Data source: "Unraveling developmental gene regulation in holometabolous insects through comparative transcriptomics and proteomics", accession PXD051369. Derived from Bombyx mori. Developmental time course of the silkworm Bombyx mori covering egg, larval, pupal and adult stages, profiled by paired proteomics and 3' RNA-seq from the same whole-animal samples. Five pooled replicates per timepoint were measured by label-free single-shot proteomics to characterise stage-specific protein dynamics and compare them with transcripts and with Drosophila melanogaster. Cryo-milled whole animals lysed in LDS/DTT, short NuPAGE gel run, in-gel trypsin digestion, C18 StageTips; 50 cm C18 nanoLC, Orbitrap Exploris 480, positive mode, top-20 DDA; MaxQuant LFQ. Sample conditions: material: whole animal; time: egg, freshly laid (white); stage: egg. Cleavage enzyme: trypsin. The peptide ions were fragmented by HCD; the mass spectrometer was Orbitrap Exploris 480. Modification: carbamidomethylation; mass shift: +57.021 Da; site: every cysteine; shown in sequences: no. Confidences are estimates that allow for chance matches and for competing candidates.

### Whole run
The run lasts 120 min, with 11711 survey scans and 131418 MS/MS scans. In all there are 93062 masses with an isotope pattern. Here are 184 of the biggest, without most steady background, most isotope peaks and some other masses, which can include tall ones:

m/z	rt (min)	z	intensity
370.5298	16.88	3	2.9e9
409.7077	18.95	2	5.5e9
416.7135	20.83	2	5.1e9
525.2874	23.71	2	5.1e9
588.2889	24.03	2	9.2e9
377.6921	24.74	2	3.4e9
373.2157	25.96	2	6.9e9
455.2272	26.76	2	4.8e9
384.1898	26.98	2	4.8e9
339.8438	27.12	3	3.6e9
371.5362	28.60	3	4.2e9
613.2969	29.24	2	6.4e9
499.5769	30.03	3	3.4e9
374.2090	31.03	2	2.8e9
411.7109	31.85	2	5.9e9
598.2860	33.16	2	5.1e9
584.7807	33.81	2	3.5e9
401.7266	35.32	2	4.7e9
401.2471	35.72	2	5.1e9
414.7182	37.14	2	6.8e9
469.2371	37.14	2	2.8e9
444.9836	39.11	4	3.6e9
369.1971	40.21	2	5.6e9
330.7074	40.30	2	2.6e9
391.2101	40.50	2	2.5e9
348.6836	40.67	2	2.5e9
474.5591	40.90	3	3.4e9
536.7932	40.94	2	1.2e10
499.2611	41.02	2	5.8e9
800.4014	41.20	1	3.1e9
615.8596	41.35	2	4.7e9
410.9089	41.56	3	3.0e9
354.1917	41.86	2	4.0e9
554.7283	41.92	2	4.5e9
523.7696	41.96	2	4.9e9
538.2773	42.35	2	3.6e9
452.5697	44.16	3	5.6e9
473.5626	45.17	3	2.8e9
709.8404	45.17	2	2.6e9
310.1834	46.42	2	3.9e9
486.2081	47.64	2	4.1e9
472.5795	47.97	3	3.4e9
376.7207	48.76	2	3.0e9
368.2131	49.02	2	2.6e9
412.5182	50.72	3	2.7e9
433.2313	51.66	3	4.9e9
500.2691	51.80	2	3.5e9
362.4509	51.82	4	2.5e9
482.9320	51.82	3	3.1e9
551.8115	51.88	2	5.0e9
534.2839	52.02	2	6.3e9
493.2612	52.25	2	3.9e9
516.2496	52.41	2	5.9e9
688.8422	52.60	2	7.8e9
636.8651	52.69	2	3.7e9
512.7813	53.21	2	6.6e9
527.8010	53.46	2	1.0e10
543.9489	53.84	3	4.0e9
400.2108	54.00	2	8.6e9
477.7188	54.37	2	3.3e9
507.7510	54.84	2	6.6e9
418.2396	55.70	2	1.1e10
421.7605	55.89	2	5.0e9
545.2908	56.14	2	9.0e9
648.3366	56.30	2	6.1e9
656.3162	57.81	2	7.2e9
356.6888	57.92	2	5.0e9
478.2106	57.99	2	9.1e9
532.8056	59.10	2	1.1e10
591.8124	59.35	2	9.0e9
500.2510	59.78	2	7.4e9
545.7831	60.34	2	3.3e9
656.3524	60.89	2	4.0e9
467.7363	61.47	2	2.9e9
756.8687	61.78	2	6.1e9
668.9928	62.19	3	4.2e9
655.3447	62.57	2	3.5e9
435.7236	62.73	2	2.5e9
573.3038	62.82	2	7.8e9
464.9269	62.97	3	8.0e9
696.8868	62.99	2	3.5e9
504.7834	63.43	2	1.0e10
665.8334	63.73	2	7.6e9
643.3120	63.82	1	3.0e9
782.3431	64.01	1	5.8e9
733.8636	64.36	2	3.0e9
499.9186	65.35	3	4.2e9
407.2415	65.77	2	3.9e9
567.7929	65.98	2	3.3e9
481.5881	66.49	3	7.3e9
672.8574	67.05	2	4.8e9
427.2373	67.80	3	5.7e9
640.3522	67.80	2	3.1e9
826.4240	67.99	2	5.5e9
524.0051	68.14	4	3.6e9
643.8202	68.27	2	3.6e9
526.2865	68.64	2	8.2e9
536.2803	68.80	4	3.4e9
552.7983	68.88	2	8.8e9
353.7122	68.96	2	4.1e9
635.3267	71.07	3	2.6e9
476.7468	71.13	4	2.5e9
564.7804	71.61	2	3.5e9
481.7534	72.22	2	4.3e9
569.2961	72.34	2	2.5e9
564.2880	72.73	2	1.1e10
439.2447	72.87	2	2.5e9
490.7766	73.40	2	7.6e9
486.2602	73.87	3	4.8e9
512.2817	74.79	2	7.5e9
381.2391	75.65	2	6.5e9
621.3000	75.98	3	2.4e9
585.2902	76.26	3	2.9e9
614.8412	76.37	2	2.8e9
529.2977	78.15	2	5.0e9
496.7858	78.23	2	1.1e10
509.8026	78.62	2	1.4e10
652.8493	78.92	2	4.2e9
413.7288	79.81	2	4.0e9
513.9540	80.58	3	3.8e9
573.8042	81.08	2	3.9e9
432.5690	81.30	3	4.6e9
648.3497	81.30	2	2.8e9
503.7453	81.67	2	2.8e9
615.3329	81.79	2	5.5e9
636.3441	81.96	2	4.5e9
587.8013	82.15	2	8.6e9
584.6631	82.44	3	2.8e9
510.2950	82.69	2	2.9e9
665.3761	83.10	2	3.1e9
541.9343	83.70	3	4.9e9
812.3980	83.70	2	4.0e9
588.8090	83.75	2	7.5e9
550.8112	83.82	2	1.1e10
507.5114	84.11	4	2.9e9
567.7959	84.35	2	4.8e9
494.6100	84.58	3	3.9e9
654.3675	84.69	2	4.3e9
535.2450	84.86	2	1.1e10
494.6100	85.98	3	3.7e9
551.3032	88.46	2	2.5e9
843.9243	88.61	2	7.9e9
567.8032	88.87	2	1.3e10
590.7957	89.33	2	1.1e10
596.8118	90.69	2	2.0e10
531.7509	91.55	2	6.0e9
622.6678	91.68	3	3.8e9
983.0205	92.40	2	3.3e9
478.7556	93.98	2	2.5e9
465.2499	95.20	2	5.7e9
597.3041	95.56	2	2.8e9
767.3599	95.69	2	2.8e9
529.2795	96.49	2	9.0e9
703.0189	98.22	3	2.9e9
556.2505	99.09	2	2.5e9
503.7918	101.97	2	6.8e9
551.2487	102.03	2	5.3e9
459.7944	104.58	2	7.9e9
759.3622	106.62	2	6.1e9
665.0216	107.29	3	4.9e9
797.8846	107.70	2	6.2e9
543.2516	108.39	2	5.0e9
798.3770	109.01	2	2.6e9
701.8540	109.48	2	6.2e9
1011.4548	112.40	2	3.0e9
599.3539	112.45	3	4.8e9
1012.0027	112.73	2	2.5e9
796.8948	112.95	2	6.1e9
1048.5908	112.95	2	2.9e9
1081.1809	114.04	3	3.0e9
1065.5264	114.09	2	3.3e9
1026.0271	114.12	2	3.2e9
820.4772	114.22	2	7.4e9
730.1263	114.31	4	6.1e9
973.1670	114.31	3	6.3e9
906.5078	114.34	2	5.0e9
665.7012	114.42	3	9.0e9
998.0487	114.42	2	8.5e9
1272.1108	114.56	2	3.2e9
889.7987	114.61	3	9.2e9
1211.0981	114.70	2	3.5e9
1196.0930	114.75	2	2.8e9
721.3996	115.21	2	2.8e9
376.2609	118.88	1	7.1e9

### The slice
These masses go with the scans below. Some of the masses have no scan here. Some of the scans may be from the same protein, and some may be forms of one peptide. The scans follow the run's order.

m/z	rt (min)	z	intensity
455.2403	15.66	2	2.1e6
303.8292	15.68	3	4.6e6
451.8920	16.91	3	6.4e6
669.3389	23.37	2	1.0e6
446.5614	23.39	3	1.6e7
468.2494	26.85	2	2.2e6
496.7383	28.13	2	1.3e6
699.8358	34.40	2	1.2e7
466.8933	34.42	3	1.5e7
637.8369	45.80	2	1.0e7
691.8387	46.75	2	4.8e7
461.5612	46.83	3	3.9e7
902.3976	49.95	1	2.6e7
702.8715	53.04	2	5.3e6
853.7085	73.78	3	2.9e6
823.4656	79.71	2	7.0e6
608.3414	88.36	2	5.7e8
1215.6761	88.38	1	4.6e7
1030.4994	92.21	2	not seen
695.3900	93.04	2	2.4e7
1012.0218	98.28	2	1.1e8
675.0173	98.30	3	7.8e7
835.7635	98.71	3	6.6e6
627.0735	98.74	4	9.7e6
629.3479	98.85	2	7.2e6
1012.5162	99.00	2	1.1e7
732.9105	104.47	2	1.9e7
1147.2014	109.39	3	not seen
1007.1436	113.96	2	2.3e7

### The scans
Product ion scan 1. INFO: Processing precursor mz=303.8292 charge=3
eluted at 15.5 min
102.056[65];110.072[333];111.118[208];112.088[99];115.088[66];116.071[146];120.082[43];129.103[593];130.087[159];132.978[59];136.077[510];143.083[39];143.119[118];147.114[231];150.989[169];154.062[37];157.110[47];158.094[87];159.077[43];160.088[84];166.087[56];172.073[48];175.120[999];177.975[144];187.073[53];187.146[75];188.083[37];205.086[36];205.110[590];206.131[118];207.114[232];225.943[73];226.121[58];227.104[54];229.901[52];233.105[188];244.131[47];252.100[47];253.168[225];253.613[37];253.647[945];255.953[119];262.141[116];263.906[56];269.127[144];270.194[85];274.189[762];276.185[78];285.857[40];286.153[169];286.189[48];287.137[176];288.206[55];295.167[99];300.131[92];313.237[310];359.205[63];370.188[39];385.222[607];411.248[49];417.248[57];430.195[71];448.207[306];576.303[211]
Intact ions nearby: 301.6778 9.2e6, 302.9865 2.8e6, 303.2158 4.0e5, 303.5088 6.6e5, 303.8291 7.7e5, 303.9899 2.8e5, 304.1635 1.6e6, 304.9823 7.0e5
Identified fragments: 102.056 [imm. E] | 129.103 [y1-H2O] | 130.087 [y1-NH3] | 136.077 [imm. Y] | 143.119 [a2] | 147.114 [y1] | 244.131 [y2-H2O] | 262.141 [y2] | 370.188 [y6 2+] | 430.195 [y4-H2O] | 448.207 [y4] | 576.303 [y5]
Peptide: VAYKGEDK [99%]

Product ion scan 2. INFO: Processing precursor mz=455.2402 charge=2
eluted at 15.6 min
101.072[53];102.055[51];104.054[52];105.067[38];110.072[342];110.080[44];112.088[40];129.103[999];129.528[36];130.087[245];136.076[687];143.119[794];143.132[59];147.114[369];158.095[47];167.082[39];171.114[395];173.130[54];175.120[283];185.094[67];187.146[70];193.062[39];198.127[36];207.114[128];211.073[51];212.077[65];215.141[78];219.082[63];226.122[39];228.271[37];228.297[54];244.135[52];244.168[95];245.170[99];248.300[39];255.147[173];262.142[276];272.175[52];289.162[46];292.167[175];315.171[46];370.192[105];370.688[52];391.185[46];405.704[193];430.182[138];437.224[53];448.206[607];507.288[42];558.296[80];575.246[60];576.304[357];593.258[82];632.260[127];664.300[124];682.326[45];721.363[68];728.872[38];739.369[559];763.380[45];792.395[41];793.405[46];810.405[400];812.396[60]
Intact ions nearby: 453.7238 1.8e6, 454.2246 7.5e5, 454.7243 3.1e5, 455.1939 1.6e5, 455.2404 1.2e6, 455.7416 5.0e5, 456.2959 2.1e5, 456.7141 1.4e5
The same neutral mass as scan 1, at another charge and at about the same time. The peaks in common include that scan's y1, y2, y4 and y5.
Identified fragments: 102.055 [imm. E] | 129.103 [y1-H2O] | 130.087 [y1-NH3] | 136.076 [imm. Y] | 143.119 [a2] | 147.114 [y1] | 171.114 [b2] | 262.142 [y2] | 292.167 [internal-YK] | 315.171 [internal-KGE] | 391.185 [y3] | 405.704 [y7 2+] | 448.206 [y4] | 558.296 [y5-H2O] | 576.304 [y5] | 721.363 [y6-H2O] | 739.369 [y6] | 792.395 [y7-H2O] | 810.405 [y7]
Peptide: VAYKGEDK [99%]

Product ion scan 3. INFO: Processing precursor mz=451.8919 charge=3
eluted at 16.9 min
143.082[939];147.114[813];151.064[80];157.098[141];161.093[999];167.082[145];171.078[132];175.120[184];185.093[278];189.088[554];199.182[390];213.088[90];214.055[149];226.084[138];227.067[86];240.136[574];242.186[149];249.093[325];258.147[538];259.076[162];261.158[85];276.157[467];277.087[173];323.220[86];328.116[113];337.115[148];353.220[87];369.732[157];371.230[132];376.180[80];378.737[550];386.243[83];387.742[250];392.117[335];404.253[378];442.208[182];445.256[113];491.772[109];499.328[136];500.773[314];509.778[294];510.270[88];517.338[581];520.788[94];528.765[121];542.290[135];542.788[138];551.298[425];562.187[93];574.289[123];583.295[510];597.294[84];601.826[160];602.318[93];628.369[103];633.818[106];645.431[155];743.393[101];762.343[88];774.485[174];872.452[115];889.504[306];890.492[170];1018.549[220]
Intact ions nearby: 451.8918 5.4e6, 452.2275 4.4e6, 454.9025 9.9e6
Identified fragments: 147.114 [y1] | 161.093 [a2] | 171.078 [b2-H2O] | 189.088 [b2] | 242.186 [internal-KL] | 249.093 [internal-TM[+15.9949]] | 258.147 [y2-H2O] | 259.076 [internal-M[+15.9949]E-H2O] | 276.157 [y2] | 277.087 [internal-M[+15.9949]E] | 323.220 [y5 2+] | 353.220 [internal-EKL-H2O] | 371.230 [internal-EKL] | 378.737 [y6-H2O 2+] | 386.243 [y3-H2O] | 387.742 [y6 2+] | 392.117 [internal-M[+15.9949]ED] | 404.253 [y3] | 445.256 [y7 2+] | 499.328 [y4-H2O] | 500.773 [y8-H2O 2+] | 509.778 [y8 2+] | 517.338 [y4] | 551.298 [y9-CH4SO 2+] | 562.187 [b5-H2O] | 574.289 [y9-H2O 2+] | 583.295 [y9 2+] | 633.818 [y10 2+] | 645.431 [y5] | 889.504 [y7] | 1018.549 [y8]
Peptide: STM[+15.9949]EDEKLKEK [99%]

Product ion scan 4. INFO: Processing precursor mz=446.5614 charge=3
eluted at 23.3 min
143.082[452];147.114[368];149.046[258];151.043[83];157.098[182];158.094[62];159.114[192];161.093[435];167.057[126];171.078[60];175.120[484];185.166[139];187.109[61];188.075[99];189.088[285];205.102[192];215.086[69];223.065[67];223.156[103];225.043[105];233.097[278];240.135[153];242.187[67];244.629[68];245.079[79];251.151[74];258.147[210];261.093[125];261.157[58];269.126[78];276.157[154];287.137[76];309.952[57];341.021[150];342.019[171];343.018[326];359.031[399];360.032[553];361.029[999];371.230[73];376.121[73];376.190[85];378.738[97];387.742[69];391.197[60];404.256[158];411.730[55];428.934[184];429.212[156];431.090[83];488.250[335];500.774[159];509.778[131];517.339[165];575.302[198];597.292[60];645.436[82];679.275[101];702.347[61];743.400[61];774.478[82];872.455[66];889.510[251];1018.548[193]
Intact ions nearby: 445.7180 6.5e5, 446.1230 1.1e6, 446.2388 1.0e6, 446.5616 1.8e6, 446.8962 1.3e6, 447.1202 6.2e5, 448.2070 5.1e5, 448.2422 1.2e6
Compared with scan 3, this peptide measures about 15.99 Da lighter. Recurring here: scan 3's y2, y3, y4, y5, y6 2+, y7, y8 and y8 2+. Moved by the same mass, divided by the ion's charge: that scan's y9 2+ to 575.302.
Identified fragments: 147.114 [y1] | 161.093 [a2] | 171.078 [b2-H2O] | 189.088 [b2] | 258.147 [y2-H2O] | 276.157 [y2] | 371.230 [internal-EKL] | 376.121 [internal-MED] | 378.738 [y6-H2O 2+] | 387.742 [y6 2+] | 404.256 [y3] | 500.774 [y8-H2O 2+] | 509.778 [y8 2+] | 517.339 [y4] | 575.302 [y9 2+] | 645.436 [y5] | 774.478 [y6] | 889.510 [y7] | 1018.548 [y8]
Peptide: STMEDEKLKEK [99%]

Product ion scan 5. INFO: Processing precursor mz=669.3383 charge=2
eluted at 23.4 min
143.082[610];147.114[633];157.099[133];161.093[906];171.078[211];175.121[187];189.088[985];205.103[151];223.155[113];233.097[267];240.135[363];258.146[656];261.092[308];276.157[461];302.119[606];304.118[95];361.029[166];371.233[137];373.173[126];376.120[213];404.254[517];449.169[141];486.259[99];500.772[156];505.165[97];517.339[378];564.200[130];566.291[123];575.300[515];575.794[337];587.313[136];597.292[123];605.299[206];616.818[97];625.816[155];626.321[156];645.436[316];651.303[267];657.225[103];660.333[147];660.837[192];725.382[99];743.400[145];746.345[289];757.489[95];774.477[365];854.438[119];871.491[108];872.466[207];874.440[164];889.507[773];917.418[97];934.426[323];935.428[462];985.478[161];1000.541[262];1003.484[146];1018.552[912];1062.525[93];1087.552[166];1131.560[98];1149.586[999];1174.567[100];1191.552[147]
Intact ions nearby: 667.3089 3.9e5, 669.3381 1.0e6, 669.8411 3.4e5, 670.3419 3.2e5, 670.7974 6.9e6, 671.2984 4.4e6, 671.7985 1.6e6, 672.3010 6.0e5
The same neutral mass as scan 4, in a different charge state and at about the same time. The peaks in common include scan 4's y2, y3, y4, y5, y6, y7, y8 and y9 2+.
Identified fragments: 147.114 [y1] | 161.093 [a2] | 171.078 [b2-H2O] | 189.088 [b2] | 205.103 [internal-TM-CO] | 233.097 [internal-TM] | 258.146 [y2-H2O] | 261.092 [internal-ME] | 276.157 [y2] | 302.119 [b3-H2O] | 371.233 [internal-EKL] | 373.173 [internal-DEK] | 376.120 [internal-MED] | 404.254 [y3] | 449.169 [b4] | 486.259 [internal-DEKL] | 500.772 [y8-H2O 2+] | 505.165 [internal-MEDE] | 517.339 [y4] | 564.200 [b5] | 566.291 [y9-H2O 2+] | 575.300 [y9 2+] | 616.818 [y10-H2O 2+] | 625.816 [y10 2+] | 626.321 [y10 2+ M+1] | 645.436 [y5] | 660.333 [precursor-H2O 2+] | 660.837 [precursor-H2O 2+ M+1] | 774.477 [y6] | 871.491 [y7-H2O] | 872.466 [y7-NH3] | 889.507 [y7] | 934.426 [b8] | 1000.541 [y8-H2O] | 1018.552 [y8] | 1062.525 [b9] | 1149.586 [y9] | 1191.552 [b10]
Peptide: STMEDEKLKEK [99%]

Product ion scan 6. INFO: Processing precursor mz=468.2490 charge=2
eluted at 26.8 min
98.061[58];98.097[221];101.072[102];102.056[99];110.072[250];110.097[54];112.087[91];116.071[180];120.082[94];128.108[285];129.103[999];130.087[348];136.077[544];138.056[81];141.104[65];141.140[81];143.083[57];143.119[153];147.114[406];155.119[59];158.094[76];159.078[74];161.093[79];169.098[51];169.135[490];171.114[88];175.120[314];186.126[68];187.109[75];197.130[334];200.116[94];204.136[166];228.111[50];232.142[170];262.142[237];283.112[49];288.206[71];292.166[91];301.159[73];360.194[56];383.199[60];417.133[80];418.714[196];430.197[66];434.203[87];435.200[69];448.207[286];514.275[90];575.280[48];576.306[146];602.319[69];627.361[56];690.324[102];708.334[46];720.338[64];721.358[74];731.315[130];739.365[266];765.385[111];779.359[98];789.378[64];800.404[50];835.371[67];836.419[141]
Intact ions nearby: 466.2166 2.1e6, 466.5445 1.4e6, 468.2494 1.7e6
Identified fragments: nothing assigned
Peptide: no confident match

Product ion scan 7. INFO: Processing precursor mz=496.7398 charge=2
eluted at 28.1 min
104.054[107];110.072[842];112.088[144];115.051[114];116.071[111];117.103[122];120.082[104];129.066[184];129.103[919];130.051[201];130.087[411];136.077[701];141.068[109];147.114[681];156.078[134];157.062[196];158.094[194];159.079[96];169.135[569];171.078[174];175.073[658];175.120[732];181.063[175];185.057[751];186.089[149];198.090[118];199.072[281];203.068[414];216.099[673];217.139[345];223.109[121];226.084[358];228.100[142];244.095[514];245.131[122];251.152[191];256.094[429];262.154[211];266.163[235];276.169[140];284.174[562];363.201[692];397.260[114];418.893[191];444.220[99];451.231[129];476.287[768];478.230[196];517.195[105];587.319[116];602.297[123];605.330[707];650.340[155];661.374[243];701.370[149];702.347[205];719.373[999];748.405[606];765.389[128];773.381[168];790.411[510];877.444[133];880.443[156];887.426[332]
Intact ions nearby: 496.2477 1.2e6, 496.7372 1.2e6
Identified fragments: 112.088 [imm. R-NH3] | 158.094 [y1-NH3] | 175.073 [a2] | 175.120 [y1] | 185.057 [b2-H2O] | 203.068 [b2] | 256.094 [b3-H2O] | 262.154 [y2] | 363.201 [y3] | 476.287 [y4] | 517.195 [b5] | 587.319 [y5-H2O] | 605.330 [y5] | 702.347 [y6-NH3] | 719.373 [y6] | 773.381 [y7-NH3] | 790.411 [y7] | 877.444 [y8]
Peptide: DSANEITSR [99%]

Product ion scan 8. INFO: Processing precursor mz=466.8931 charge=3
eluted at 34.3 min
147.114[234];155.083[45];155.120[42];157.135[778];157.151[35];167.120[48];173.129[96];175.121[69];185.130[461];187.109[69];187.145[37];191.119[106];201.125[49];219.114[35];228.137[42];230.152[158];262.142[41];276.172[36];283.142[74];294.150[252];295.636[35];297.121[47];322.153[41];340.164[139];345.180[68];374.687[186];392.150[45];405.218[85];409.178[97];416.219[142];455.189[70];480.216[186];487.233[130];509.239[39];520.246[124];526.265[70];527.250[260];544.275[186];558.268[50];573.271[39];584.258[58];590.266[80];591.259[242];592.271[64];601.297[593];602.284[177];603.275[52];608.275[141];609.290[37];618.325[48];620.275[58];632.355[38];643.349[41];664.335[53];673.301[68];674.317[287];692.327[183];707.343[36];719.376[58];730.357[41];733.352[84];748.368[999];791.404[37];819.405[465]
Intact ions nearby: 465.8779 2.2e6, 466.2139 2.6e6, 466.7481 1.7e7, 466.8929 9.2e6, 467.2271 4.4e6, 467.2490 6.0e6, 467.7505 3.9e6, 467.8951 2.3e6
Identified fragments: 147.114 [y1] | 230.152 [y2-CH4SO] | 276.172 [b2] | 294.150 [y2] | 295.636 [y5-H2O 2+] | 345.180 [y3-CH4SO] | 392.150 [y3-NH3] | 405.218 [b3] | 409.178 [y3] | 416.219 [y4-CH4SO] | 480.216 [y4] | 487.233 [b9-NH3 2+] | 520.246 [b4] | 544.275 [y5-CH4SO] | 573.271 [b5-H2O] | 590.266 [y5-H2O] | 608.275 [y5] | 643.349 [y6-CH4SO] | 664.335 [a6] | 674.317 [b6-H2O] | 692.327 [b6] | 707.343 [y6] | 791.404 [b7]
Peptide: KFEDATVQADM[+15.9949]K [99%]

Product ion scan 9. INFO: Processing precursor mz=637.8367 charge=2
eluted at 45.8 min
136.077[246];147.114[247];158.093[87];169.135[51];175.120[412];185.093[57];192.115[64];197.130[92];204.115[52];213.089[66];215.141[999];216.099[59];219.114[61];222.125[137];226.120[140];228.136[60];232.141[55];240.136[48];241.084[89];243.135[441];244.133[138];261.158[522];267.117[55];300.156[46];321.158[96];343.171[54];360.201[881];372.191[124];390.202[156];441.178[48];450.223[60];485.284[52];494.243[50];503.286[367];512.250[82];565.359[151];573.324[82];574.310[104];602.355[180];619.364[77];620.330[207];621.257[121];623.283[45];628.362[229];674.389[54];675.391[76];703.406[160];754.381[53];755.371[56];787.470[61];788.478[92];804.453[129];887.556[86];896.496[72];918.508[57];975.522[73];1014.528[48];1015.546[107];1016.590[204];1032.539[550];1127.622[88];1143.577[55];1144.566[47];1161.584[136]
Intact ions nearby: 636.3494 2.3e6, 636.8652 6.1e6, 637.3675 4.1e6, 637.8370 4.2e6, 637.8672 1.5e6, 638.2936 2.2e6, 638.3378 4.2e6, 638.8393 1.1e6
Identified fragments: 147.114 [y1] | 215.141 [a2] | 216.099 [internal-NT] | 243.135 [b2] | 244.133 [y2-NH3] | 261.158 [y2] | 300.156 [b3] | 372.191 [y3-H2O] | 390.202 [y3] | 503.286 [y4] | 602.355 [y5] | 703.406 [y6] | 754.381 [b8-H2O] | 804.453 [y7] | 975.522 [y9] | 1014.528 [b10] | 1032.539 [y10] | 1143.577 [y11-H2O] | 1144.566 [y11-NH3] | 1161.584 [y11]
Peptide: LEGGNTTVLENK [99%]

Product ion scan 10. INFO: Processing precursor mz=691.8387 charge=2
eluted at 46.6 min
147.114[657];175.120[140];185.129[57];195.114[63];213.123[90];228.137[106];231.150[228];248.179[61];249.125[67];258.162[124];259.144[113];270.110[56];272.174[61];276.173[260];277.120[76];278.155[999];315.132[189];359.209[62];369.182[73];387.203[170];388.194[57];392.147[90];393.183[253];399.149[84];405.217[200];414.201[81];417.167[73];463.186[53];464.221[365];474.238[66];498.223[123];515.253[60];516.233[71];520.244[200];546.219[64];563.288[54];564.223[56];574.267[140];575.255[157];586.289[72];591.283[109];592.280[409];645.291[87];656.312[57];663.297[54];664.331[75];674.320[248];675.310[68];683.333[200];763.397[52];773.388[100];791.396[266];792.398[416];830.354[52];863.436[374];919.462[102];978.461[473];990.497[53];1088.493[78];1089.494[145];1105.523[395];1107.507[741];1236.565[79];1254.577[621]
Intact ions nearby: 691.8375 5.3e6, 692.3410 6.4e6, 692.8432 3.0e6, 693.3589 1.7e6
Against scan 8, this peptide measures about 15.99 Da lighter. The peaks in common include scan 8's b2, b3, b4, b7 and y1. Shifted by that mass: scan 8's y2 to 278.155, y3 to 393.183, y4 to 464.221, y5 to 592.280.
Identified fragments: 147.114 [y1] | 228.137 [internal-VQ] | 248.179 [a2] | 249.125 [internal-FE-CO] | 258.162 [b2-H2O] | 259.144 [b2-NH3] | 276.173 [b2] | 277.120 [internal-FE] | 278.155 [y2] | 315.132 [internal-QAD] | 387.203 [b3-H2O] | 388.194 [b3-NH3] | 392.147 [internal-FED] | 393.183 [y3] | 405.217 [b3] | 414.201 [internal-VQAD] | 417.167 [internal-EDAT] | 463.186 [internal-FEDA] | 464.221 [y4] | 520.244 [b4] | 563.288 [a5] | 574.267 [y5-H2O] | 575.255 [y5-NH3] | 591.283 [b5] | 592.280 [y5] | 674.320 [b6-H2O] | 675.310 [b6-NH3] | 773.388 [b7-H2O] | 791.396 [b7] | 792.398 [y7] | 863.436 [y8] | 919.462 [b8] | 978.461 [y9] | 990.497 [b9] | 1088.493 [b10-NH3] | 1089.494 [y10-H2O] | 1105.523 [b10] | 1107.507 [y10] | 1236.565 [b11] | 1254.577 [y11]
Peptide: KFEDATVQADMK [99%]

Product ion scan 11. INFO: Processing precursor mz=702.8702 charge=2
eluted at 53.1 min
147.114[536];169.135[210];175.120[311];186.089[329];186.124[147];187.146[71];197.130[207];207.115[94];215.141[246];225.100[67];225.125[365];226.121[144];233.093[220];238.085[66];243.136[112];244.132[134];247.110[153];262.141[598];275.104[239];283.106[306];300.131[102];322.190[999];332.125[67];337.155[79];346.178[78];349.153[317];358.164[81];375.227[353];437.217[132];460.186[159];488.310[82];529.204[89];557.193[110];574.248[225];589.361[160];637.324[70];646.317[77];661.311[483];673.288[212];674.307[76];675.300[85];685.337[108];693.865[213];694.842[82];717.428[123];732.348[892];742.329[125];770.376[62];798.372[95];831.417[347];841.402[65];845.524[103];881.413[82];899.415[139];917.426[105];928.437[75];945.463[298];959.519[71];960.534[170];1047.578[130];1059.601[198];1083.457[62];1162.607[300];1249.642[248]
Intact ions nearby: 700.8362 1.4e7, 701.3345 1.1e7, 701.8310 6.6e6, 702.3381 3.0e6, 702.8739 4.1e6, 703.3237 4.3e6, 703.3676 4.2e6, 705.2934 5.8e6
Identified fragments: 147.114 [y1] | 215.141 [a2] | 225.125 [b2-H2O] | 243.136 [b2] | 244.132 [y2-H2O] | 262.141 [y2] | 358.164 [b3] | 375.227 [y3] | 488.310 [y4] | 589.361 [y5] | 693.865 [precursor-H2O 2+] | 717.428 [y6] | 798.372 [b7-H2O] | 845.524 [y7] | 899.415 [b8-H2O] | 917.426 [b8] | 960.534 [y8] | 1047.578 [y9] | 1162.607 [y10] | 1249.642 [y11]
Peptide: [+42.0106]-ISDSDKQTILDK [90%]

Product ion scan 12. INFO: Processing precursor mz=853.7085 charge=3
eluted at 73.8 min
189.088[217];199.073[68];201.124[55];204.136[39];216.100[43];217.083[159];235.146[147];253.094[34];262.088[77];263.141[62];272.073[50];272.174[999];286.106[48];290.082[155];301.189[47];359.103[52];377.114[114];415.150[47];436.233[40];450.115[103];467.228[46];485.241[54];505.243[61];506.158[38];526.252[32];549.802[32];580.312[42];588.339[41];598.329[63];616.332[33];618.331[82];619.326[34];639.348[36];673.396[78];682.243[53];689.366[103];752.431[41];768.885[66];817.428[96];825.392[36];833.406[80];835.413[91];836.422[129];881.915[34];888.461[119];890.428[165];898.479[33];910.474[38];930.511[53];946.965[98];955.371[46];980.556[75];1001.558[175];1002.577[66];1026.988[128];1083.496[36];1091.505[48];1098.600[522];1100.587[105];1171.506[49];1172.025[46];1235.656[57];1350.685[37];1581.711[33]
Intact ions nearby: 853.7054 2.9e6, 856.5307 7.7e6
Identified fragments: 189.088 [a2] | 199.073 [b2-H2O] | 216.100 [internal-TN] | 217.083 [b2] | 253.094 [internal-DH] | 262.088 [internal-EC-CO] | 272.073 [internal-EC-H2O] | 290.082 [internal-EC] | 359.103 [b3-H2O] | 377.114 [b3] | 450.115 [internal-CEC] | 505.243 [y4] | 506.158 [b4] | 549.802 [y10 2+] | 618.331 [y5] | 689.366 [y6] | 768.885 [y14 2+] | 817.428 [y7] | 833.406 [y15 2+] | 881.915 [y16-NH3 2+] | 888.461 [y8] | 890.428 [y16 2+] | 946.965 [y17 2+] | 1001.558 [y9] | 1026.988 [y18 2+] | 1091.505 [y19 2+] | 1098.600 [y10] | 1171.506 [y20 2+] | 1235.656 [y11] | 1350.685 [y12]
Peptide: SECECLNEADDHPLAQALTNDR isolated at M+1 [99%]

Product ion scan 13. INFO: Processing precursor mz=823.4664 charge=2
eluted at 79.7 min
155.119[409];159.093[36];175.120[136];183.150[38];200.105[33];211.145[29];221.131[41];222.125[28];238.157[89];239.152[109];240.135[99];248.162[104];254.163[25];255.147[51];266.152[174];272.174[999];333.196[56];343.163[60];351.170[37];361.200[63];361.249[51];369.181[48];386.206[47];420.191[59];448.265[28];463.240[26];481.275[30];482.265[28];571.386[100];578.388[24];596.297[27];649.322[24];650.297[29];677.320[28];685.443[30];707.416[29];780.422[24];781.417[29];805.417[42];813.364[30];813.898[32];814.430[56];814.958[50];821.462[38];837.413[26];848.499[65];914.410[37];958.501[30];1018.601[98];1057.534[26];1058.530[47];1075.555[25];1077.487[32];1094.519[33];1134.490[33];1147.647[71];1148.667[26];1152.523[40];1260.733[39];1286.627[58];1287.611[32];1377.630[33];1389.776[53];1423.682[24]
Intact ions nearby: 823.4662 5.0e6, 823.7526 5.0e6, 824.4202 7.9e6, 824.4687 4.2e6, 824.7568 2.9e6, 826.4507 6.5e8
Identified fragments: 239.152 [b2-H2O] | 240.135 [b2-NH3] | 248.162 [y2] | 361.249 [y3] | 369.181 [b3-NH3] | 386.206 [b3] | 481.275 [b4-H2O] | 482.265 [b4-NH3] | 571.386 [y5] | 781.417 [b7-NH3] | 814.958 [precursor-NH3 2+] | 848.499 [y7] | 1018.601 [y9] | 1057.534 [b9-H2O] | 1058.530 [b9-NH3] | 1075.555 [b9] | 1147.647 [y10] | 1260.733 [y11] | 1389.776 [y12]
Peptide: QKELEGIYNPIITK [99%]

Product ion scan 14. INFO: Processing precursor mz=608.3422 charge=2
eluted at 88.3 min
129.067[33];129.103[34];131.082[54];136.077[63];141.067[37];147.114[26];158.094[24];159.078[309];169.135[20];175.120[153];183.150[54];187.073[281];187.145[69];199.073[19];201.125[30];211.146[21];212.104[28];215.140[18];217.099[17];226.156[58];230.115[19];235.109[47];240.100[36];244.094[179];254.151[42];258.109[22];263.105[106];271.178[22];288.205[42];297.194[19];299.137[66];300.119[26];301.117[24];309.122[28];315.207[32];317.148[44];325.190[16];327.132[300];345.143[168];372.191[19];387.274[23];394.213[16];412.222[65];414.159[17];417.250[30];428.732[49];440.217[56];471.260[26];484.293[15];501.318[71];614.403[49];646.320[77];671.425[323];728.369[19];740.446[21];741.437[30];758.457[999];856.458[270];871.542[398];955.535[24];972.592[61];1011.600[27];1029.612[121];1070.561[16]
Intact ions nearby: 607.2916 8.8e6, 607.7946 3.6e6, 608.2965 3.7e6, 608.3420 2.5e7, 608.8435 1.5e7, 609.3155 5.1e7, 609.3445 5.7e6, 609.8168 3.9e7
Identified fragments: 129.067 [internal-AG] | 158.094 [y1-NH3] | 159.078 [a2] | 175.120 [y1] | 187.073 [b2] | 187.145 [internal-TI-CO] | 201.125 [internal-IS] | 212.104 [internal-AGT-H2O] | 215.140 [internal-TI] | 230.115 [internal-AGT] | 244.094 [b3] | 271.178 [y2-NH3] | 288.205 [y2] | 317.148 [a4] | 327.132 [b4-H2O] | 345.143 [b4] | 372.191 [internal-SGLN] | 387.274 [y3] | 440.217 [b5-H2O] | 484.293 [y4-NH3] | 501.318 [y4] | 614.403 [y5] | 671.425 [y6] | 740.446 [y7-H2O] | 741.437 [y7-NH3] | 758.457 [y7] | 871.542 [y8] | 972.592 [y9] | 1011.600 [y10-H2O] | 1029.612 [y10]
Peptide: DAGTISGLNVLR [99%]
Probable second peptide in the scan: FDVPINDIER/2 at m/z 609.32, with 263.105 [b2] | 417.250 [y3] | 646.320 [y5] | 856.458 [y7] | 1070.561 [y9]

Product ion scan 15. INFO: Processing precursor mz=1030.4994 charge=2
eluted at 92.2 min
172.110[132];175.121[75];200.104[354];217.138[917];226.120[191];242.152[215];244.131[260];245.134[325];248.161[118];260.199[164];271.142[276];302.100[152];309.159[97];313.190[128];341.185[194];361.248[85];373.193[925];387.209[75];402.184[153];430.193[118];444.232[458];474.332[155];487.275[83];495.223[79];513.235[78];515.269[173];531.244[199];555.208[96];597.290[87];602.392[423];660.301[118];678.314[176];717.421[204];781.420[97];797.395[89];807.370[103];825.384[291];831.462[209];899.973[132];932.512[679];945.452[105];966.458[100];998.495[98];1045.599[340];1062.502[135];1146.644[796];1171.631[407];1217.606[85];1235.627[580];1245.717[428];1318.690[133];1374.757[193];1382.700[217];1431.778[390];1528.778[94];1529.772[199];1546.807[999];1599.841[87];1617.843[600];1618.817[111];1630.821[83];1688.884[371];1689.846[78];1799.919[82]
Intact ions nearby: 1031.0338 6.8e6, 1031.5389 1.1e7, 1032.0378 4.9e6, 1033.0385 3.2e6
Identified fragments: 248.161 [y2] | 302.100 [b3] | 361.248 [y3] | 430.193 [b4] | 513.235 [b5-H2O] | 531.244 [b5] | 660.301 [b6-H2O] | 678.314 [b6] | 717.421 [y7-CH4SO] | 781.420 [y7] | 807.370 [b7-H2O] | 825.384 [b7] | 1171.631 [y11-CH4SO] | 1217.606 [y11-H2O] | 1235.627 [y11] | 1318.690 [y12-CH4SO] | 1382.700 [y12] | 1529.772 [y13] | 1630.821 [y14]
Peptide: GEDKTFFPEEVSSM[+15.9949]VLTK [90%]

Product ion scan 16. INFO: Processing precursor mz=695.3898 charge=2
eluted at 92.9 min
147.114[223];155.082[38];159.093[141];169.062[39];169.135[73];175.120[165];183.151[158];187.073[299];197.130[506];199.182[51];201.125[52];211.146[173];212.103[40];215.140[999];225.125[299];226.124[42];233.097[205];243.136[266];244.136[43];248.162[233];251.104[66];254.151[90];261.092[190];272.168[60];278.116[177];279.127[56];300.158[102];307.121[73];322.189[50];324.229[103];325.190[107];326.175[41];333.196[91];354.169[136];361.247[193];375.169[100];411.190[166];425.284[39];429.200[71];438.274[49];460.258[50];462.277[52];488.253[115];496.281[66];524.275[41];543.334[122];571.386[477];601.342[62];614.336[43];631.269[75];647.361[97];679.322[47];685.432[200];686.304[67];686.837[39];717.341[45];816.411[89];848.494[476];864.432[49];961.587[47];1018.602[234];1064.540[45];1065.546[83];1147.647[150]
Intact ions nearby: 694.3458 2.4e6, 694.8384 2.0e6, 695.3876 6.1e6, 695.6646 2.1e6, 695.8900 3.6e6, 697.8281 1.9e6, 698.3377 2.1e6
Compared with scan 13, the neutral mass is about 256.15 Da lighter. The peaks in common include that scan's y2, y3, y5, y7, y9 and y10.
Identified fragments: 147.114 [y1] | 169.062 [internal-EG-H2O] | 183.151 [internal-PI-CO] | 187.073 [internal-EG] | 211.146 [internal-PI] | 212.103 [internal-NP] | 215.140 [a2] | 225.125 [b2-H2O] | 243.136 [b2] | 244.136 [b2 M+1] | 248.162 [y2] | 278.116 [internal-YN] | 300.158 [internal-LEG] | 324.229 [internal-PII] | 325.190 [internal-NPI] | 354.169 [b3-H2O] | 361.247 [y3] | 375.169 [internal-YNP] | 411.190 [b4-H2O] | 429.200 [b4] | 438.274 [internal-NPII] | 488.253 [internal-IYNP] | 524.275 [b5-H2O] | 571.386 [y5] | 685.432 [y6] | 848.494 [y7] | 961.587 [y8] | 1018.602 [y9] | 1147.647 [y10]
Peptide: ELEGIYNPIITK [99%]

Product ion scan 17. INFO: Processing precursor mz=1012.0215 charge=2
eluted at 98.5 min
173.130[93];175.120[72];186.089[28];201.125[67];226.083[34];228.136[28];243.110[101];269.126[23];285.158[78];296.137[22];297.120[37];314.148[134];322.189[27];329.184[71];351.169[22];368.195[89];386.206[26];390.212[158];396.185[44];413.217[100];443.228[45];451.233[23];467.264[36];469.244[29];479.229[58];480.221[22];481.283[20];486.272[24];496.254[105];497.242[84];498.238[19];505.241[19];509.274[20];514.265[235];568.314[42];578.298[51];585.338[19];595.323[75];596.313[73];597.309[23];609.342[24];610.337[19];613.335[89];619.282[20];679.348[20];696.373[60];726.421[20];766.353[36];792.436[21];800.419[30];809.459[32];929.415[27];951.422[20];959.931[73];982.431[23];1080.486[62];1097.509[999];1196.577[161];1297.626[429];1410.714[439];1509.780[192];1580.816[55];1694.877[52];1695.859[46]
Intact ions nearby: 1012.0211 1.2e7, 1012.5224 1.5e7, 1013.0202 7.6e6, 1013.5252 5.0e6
Identified fragments: 173.130 [a2] | 175.120 [y1] | 186.089 [internal-NA] | 201.125 [b2] | 228.136 [internal-VQ] | 243.110 [internal-QN] | 285.158 [internal-NAV] | 314.148 [internal-QNA] | 329.184 [b3] | 390.212 [y3] | 413.217 [internal-VQNA] | 443.228 [b4] | 479.229 [internal-PAYF] | 486.272 [a5] | 496.254 [b5-H2O] | 497.242 [b5-NH3] | 505.241 [y4] | 514.265 [b5] | 585.338 [a6] | 595.323 [b6-H2O] | 596.313 [b6-NH3] | 613.335 [b6] | 619.282 [y5] | 726.421 [b7] | 766.353 [y6] | 809.459 [b8-H2O] | 929.415 [y7] | 1080.486 [y9-NH3] | 1097.509 [y9] | 1196.577 [y10] | 1297.626 [y11] | 1410.714 [y12] | 1509.780 [y13] | 1580.816 [y14]
Peptide: TVQNAVITVPAYFNDSQR [99%]

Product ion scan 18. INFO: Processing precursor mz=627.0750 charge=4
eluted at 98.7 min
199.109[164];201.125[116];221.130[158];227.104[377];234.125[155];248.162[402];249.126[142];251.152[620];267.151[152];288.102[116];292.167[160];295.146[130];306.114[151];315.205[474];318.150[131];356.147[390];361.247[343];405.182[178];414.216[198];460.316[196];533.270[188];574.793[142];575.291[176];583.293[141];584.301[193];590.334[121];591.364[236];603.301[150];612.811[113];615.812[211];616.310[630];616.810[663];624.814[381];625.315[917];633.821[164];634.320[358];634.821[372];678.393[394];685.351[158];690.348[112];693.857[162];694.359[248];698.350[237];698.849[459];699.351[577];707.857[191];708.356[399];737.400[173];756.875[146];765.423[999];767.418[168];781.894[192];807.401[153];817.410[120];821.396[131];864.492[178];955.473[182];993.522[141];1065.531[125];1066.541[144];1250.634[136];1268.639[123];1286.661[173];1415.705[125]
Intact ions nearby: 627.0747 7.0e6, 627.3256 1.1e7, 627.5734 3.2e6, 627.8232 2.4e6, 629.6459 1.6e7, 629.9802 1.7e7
Identified fragments: 248.162 [y2] | 288.102 [internal-SSM-H2O] | 306.114 [internal-SSM] | 318.150 [internal-SMV] | 356.147 [internal-PEE] | 361.247 [y3] | 405.182 [internal-VSSM] | 460.316 [y4] | 591.364 [y5] | 634.821 [b11-H2O 2+] | 678.393 [y6] | 756.875 [b13 2+] | 765.423 [y7] | 821.396 [b14 2+] | 864.492 [y8] | 993.522 [y9] | 1268.639 [b11-H2O] | 1286.661 [b11]
Peptide: VAYKGEDKTFFPEEVSSMVLTK [90%]

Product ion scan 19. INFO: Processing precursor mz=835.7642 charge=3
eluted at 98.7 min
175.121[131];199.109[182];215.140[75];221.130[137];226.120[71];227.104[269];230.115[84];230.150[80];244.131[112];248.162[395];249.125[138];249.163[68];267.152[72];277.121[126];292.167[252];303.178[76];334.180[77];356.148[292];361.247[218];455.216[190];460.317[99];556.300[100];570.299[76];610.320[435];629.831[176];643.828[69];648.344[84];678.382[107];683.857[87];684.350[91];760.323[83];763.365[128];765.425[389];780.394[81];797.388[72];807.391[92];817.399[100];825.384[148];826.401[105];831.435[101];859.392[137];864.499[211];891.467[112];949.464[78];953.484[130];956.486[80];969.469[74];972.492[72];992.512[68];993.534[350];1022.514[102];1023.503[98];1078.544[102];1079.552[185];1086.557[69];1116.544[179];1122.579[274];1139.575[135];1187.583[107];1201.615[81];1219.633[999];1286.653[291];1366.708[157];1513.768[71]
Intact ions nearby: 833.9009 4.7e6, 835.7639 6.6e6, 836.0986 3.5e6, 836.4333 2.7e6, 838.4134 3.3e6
The same neutral mass as scan 18, at another charge and at about the same time. Shared peaks include scan 18's b11, y2, y3, y4, y6, y7, y8 and y9.
Identified fragments: 199.109 [internal-PE-CO] | 215.140 [internal-LT] | 221.130 [internal-TF-CO] | 227.104 [internal-PE] | 230.150 [y2-H2O] | 244.131 [internal-DK] | 248.162 [y2] | 249.125 [internal-TF] | 292.167 [internal-YK] | 334.180 [b3] | 356.148 [internal-PEE] | 361.247 [y3] | 455.216 [internal-PEEV] | 460.317 [y4] | 570.299 [b10 2+] | 610.320 [y11 2+] | 643.828 [b11 2+] | 648.344 [b6] | 678.382 [y6] | 683.857 [y12 2+] | 763.365 [b7] | 765.425 [y7] | 864.499 [y8] | 891.467 [b8] | 949.464 [b17-NH3 2+] | 992.512 [b9] | 993.534 [y9] | 1022.514 [y18 2+] | 1023.503 [b18 2+] | 1086.557 [y19 2+] | 1122.579 [y10] | 1139.575 [b10] | 1201.615 [y11-H2O] | 1219.633 [y11] | 1286.653 [b11] | 1366.708 [y12] | 1513.768 [y13]
Peptide: VAYKGEDKTFFPEEVSSMVLTK [99%]

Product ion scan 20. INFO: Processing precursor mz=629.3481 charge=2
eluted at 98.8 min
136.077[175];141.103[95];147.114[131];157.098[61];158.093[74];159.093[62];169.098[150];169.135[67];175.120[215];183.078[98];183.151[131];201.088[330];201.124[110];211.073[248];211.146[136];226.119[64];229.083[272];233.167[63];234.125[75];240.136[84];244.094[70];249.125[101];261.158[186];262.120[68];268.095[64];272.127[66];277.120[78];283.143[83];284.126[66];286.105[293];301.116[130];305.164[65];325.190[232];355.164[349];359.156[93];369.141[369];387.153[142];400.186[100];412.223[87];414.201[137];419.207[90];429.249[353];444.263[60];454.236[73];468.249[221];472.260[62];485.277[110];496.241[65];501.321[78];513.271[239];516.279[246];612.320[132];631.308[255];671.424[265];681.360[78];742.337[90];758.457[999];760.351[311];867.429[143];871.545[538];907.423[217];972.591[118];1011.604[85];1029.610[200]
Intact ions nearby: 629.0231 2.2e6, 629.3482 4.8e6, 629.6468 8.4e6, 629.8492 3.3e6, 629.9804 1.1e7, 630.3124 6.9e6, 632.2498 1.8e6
Against scan 14, the neutral mass is about 42.01 Da heavier. Recurring here: that scan's y1, y4, y6, y7, y8, y9 and y10. Moved by the same mass: that scan's b2 to 229.083, b3 to 286.105, b4 to 387.153.
Identified fragments: 158.093 [y1-NH3] | 175.120 [y1] | 201.088 [a2] | 201.124 [internal-IS] | 211.073 [b2-H2O] | 229.083 [b2] | 268.095 [b3-H2O] | 286.105 [b3] | 359.156 [a4] | 369.141 [b4-H2O] | 387.153 [b4] | 501.321 [y4] | 671.424 [y6] | 758.457 [y7] | 871.545 [y8] | 972.591 [y9] | 1011.604 [y10-H2O] | 1029.610 [y10]
Peptide: [+42.0106]-DAGTISGLNVLR [80%]

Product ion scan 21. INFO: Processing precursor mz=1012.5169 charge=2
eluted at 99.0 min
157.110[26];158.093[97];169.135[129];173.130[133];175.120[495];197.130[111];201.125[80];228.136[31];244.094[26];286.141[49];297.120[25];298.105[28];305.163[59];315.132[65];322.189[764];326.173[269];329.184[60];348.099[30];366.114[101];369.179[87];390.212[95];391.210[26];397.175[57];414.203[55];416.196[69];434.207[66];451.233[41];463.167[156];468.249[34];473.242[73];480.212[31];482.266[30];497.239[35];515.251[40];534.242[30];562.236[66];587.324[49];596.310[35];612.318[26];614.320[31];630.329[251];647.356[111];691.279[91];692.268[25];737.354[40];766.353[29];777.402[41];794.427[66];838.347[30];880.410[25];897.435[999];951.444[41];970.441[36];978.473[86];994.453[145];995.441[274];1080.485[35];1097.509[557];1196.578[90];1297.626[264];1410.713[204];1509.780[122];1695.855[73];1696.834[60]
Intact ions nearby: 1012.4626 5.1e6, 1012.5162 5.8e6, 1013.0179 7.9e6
Against scan 17, the neutral mass is about 0.99 Da heavier. Recurring here: that scan's y1, y3, y6, y9, y10, y11, y12 and y13. Shifted by that mass: that scan's b5 to 515.251, b6 to 614.320.
Identified fragments: 157.110 [y1-H2O] | 158.093 [y1-NH3] | 173.130 [a2] | 175.120 [y1] | 201.125 [b2] | 286.141 [internal-N[+0.9840]AV] | 315.132 [internal-QN[+0.9840]A] | 329.184 [b3] | 390.212 [y3] | 414.203 [internal-VQN[+0.9840]A] | 497.239 [b5-H2O] | 515.251 [b5] | 596.310 [b6-H2O] | 614.320 [b6] | 766.353 [y6] | 1080.485 [y9-NH3] | 1097.509 [y9] | 1196.578 [y10] | 1297.626 [y11] | 1410.713 [y12] | 1509.780 [y13] | 1695.855 [y15]
Peptide: TVQN[+0.9840]AVITVPAYFNDSQR [98%]

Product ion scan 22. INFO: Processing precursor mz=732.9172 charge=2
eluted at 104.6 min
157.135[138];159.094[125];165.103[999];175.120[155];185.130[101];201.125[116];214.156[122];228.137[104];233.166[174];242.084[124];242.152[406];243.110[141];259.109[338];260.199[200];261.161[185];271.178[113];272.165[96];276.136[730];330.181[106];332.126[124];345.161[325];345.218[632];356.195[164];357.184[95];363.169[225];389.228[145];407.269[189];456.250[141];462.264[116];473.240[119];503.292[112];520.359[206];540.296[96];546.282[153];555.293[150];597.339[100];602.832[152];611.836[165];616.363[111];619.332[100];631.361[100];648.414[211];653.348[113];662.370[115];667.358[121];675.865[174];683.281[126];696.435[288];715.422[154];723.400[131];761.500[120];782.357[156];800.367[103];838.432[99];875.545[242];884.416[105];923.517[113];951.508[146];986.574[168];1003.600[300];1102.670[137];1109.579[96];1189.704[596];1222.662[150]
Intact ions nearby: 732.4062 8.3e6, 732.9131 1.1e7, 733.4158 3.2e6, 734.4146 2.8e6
Identified fragments: 259.109 [b2-NH3] | 260.199 [y2] | 276.136 [b2] | 345.161 [b3-H2O] | 356.195 [internal-QNI] | 363.169 [b3] | 407.269 [y3] | 520.359 [y4] | 648.414 [y5] | 761.500 [y6] | 875.545 [y7] | 986.574 [y8-NH3] | 1003.600 [y8] | 1102.670 [y9] | 1189.704 [y10]
Peptide: FQSVQNIQLFIK [99%]

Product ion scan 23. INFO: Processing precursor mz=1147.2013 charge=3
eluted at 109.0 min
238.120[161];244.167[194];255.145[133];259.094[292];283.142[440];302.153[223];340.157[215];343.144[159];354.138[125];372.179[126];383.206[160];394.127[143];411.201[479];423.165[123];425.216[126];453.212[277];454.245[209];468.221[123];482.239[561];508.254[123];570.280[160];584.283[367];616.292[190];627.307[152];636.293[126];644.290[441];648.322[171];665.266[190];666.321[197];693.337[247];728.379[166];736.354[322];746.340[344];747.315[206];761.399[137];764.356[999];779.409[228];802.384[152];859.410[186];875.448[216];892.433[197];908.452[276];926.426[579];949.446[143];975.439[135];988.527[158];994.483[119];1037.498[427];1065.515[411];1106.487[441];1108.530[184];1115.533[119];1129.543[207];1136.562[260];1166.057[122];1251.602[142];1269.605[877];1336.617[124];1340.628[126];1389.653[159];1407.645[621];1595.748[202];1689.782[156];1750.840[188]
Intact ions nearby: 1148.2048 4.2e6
Identified fragments: 283.142 [internal-PGGA] | 302.153 [internal-PGF] | 343.144 [internal-PGGM] | 372.179 [internal-IEE] | 411.201 [internal-PGAGGA] | 423.165 [b3] | 570.280 [internal-PTIEE] | 665.266 [b7] | 736.354 [a8] | 746.340 [b8-H2O] | 747.315 [b8-NH3] | 764.356 [b8] | 802.384 [y7] | 859.410 [y8] | 975.439 [b11] | 1106.487 [b12] | 1115.533 [y12] | 1251.602 [y14-H2O] | 1269.605 [y14] | 1340.628 [y15] | 1407.645 [b15] | 1689.782 [b19] | 1750.840 [y21]
Peptide: MYQGAGGVPGGMPGFPGGAPGAGGAAPGAGGAGPTIEEVD [90%]

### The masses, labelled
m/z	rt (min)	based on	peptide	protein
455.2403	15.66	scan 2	VAYKGEDK	BmHSC70-4
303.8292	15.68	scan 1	VAYKGEDK	BmHSC70-4
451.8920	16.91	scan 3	STM[+15.9949]EDEKLKEK	BmHSC70-4
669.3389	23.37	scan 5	STMEDEKLKEK	BmHSC70-4
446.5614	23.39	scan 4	STMEDEKLKEK	BmHSC70-4
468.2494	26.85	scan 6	no label	-
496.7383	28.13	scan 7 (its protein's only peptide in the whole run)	DSANEITSR	CREG-like beta-barrel domain-containing protein (A0A8R2AJU3) (rests on one peptide)
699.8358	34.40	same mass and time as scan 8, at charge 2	KFEDATVQADM[+15.9949]K	BmHSC70-4
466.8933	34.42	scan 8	KFEDATVQADM[+15.9949]K	BmHSC70-4
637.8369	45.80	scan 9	LEGGNTTVLENK	Thioredoxin (Q1HQB0)
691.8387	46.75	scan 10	KFEDATVQADMK	BmHSC70-4
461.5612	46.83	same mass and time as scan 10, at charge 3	KFEDATVQADMK	BmHSC70-4
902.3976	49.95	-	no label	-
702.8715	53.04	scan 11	[+42.0106]-ISDSDKQTILDK	BmHSC70-4
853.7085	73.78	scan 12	SECECLNEADDHPLAQALTNDR isolated at M+1	Thioredoxin (Q1HQB0)
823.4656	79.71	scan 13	QKELEGIYNPIITK	BmHSC70-4
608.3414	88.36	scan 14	DAGTISGLNVLR	BmHSC70-4
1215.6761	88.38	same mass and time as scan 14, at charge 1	DAGTISGLNVLR	BmHSC70-4
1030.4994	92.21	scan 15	GEDKTFFPEEVSSM[+15.9949]VLTK	BmHSC70-4
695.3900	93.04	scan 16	ELEGIYNPIITK	BmHSC70-4
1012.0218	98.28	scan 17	TVQNAVITVPAYFNDSQR	BmHSC70-4
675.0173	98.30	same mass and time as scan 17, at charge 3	TVQNAVITVPAYFNDSQR	BmHSC70-4
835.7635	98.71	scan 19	VAYKGEDKTFFPEEVSSMVLTK	BmHSC70-4
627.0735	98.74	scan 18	VAYKGEDKTFFPEEVSSMVLTK	BmHSC70-4
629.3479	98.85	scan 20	[+42.0106]-DAGTISGLNVLR (uncertain)	BmHSC70-4, if the peptide is right
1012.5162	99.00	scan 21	TVQN[+0.9840]AVITVPAYFNDSQR	BmHSC70-4
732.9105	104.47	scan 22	FQSVQNIQLFIK	Thioredoxin (Q1HQB0)
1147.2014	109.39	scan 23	MYQGAGGVPGGMPGFPGGAPGAGGAAPGAGGAGPTIEEVD	BmHSC70-4
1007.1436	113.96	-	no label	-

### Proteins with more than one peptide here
- Scans 1, 2, 3, 4, 5, 8, 10, 11, 13, 14, 15, 16, 17, 18, 19, 21 and 23: 11 peptides of Heat shock 70 kDa protein cognate 4 (BmHSC70-4, Q8N0P2). These scans cover residues 77-88, 105-126, 138-155, 160-171, 551-573 and 596-649 of its 649 residues. Scan 20 may belong here too.
- Scans 9, 12 and 22: 3 peptides of Thioredoxin (732882, Q1HQB0). These scans cover residues 91-102, 133-154 and 236-247 of its 287 residues.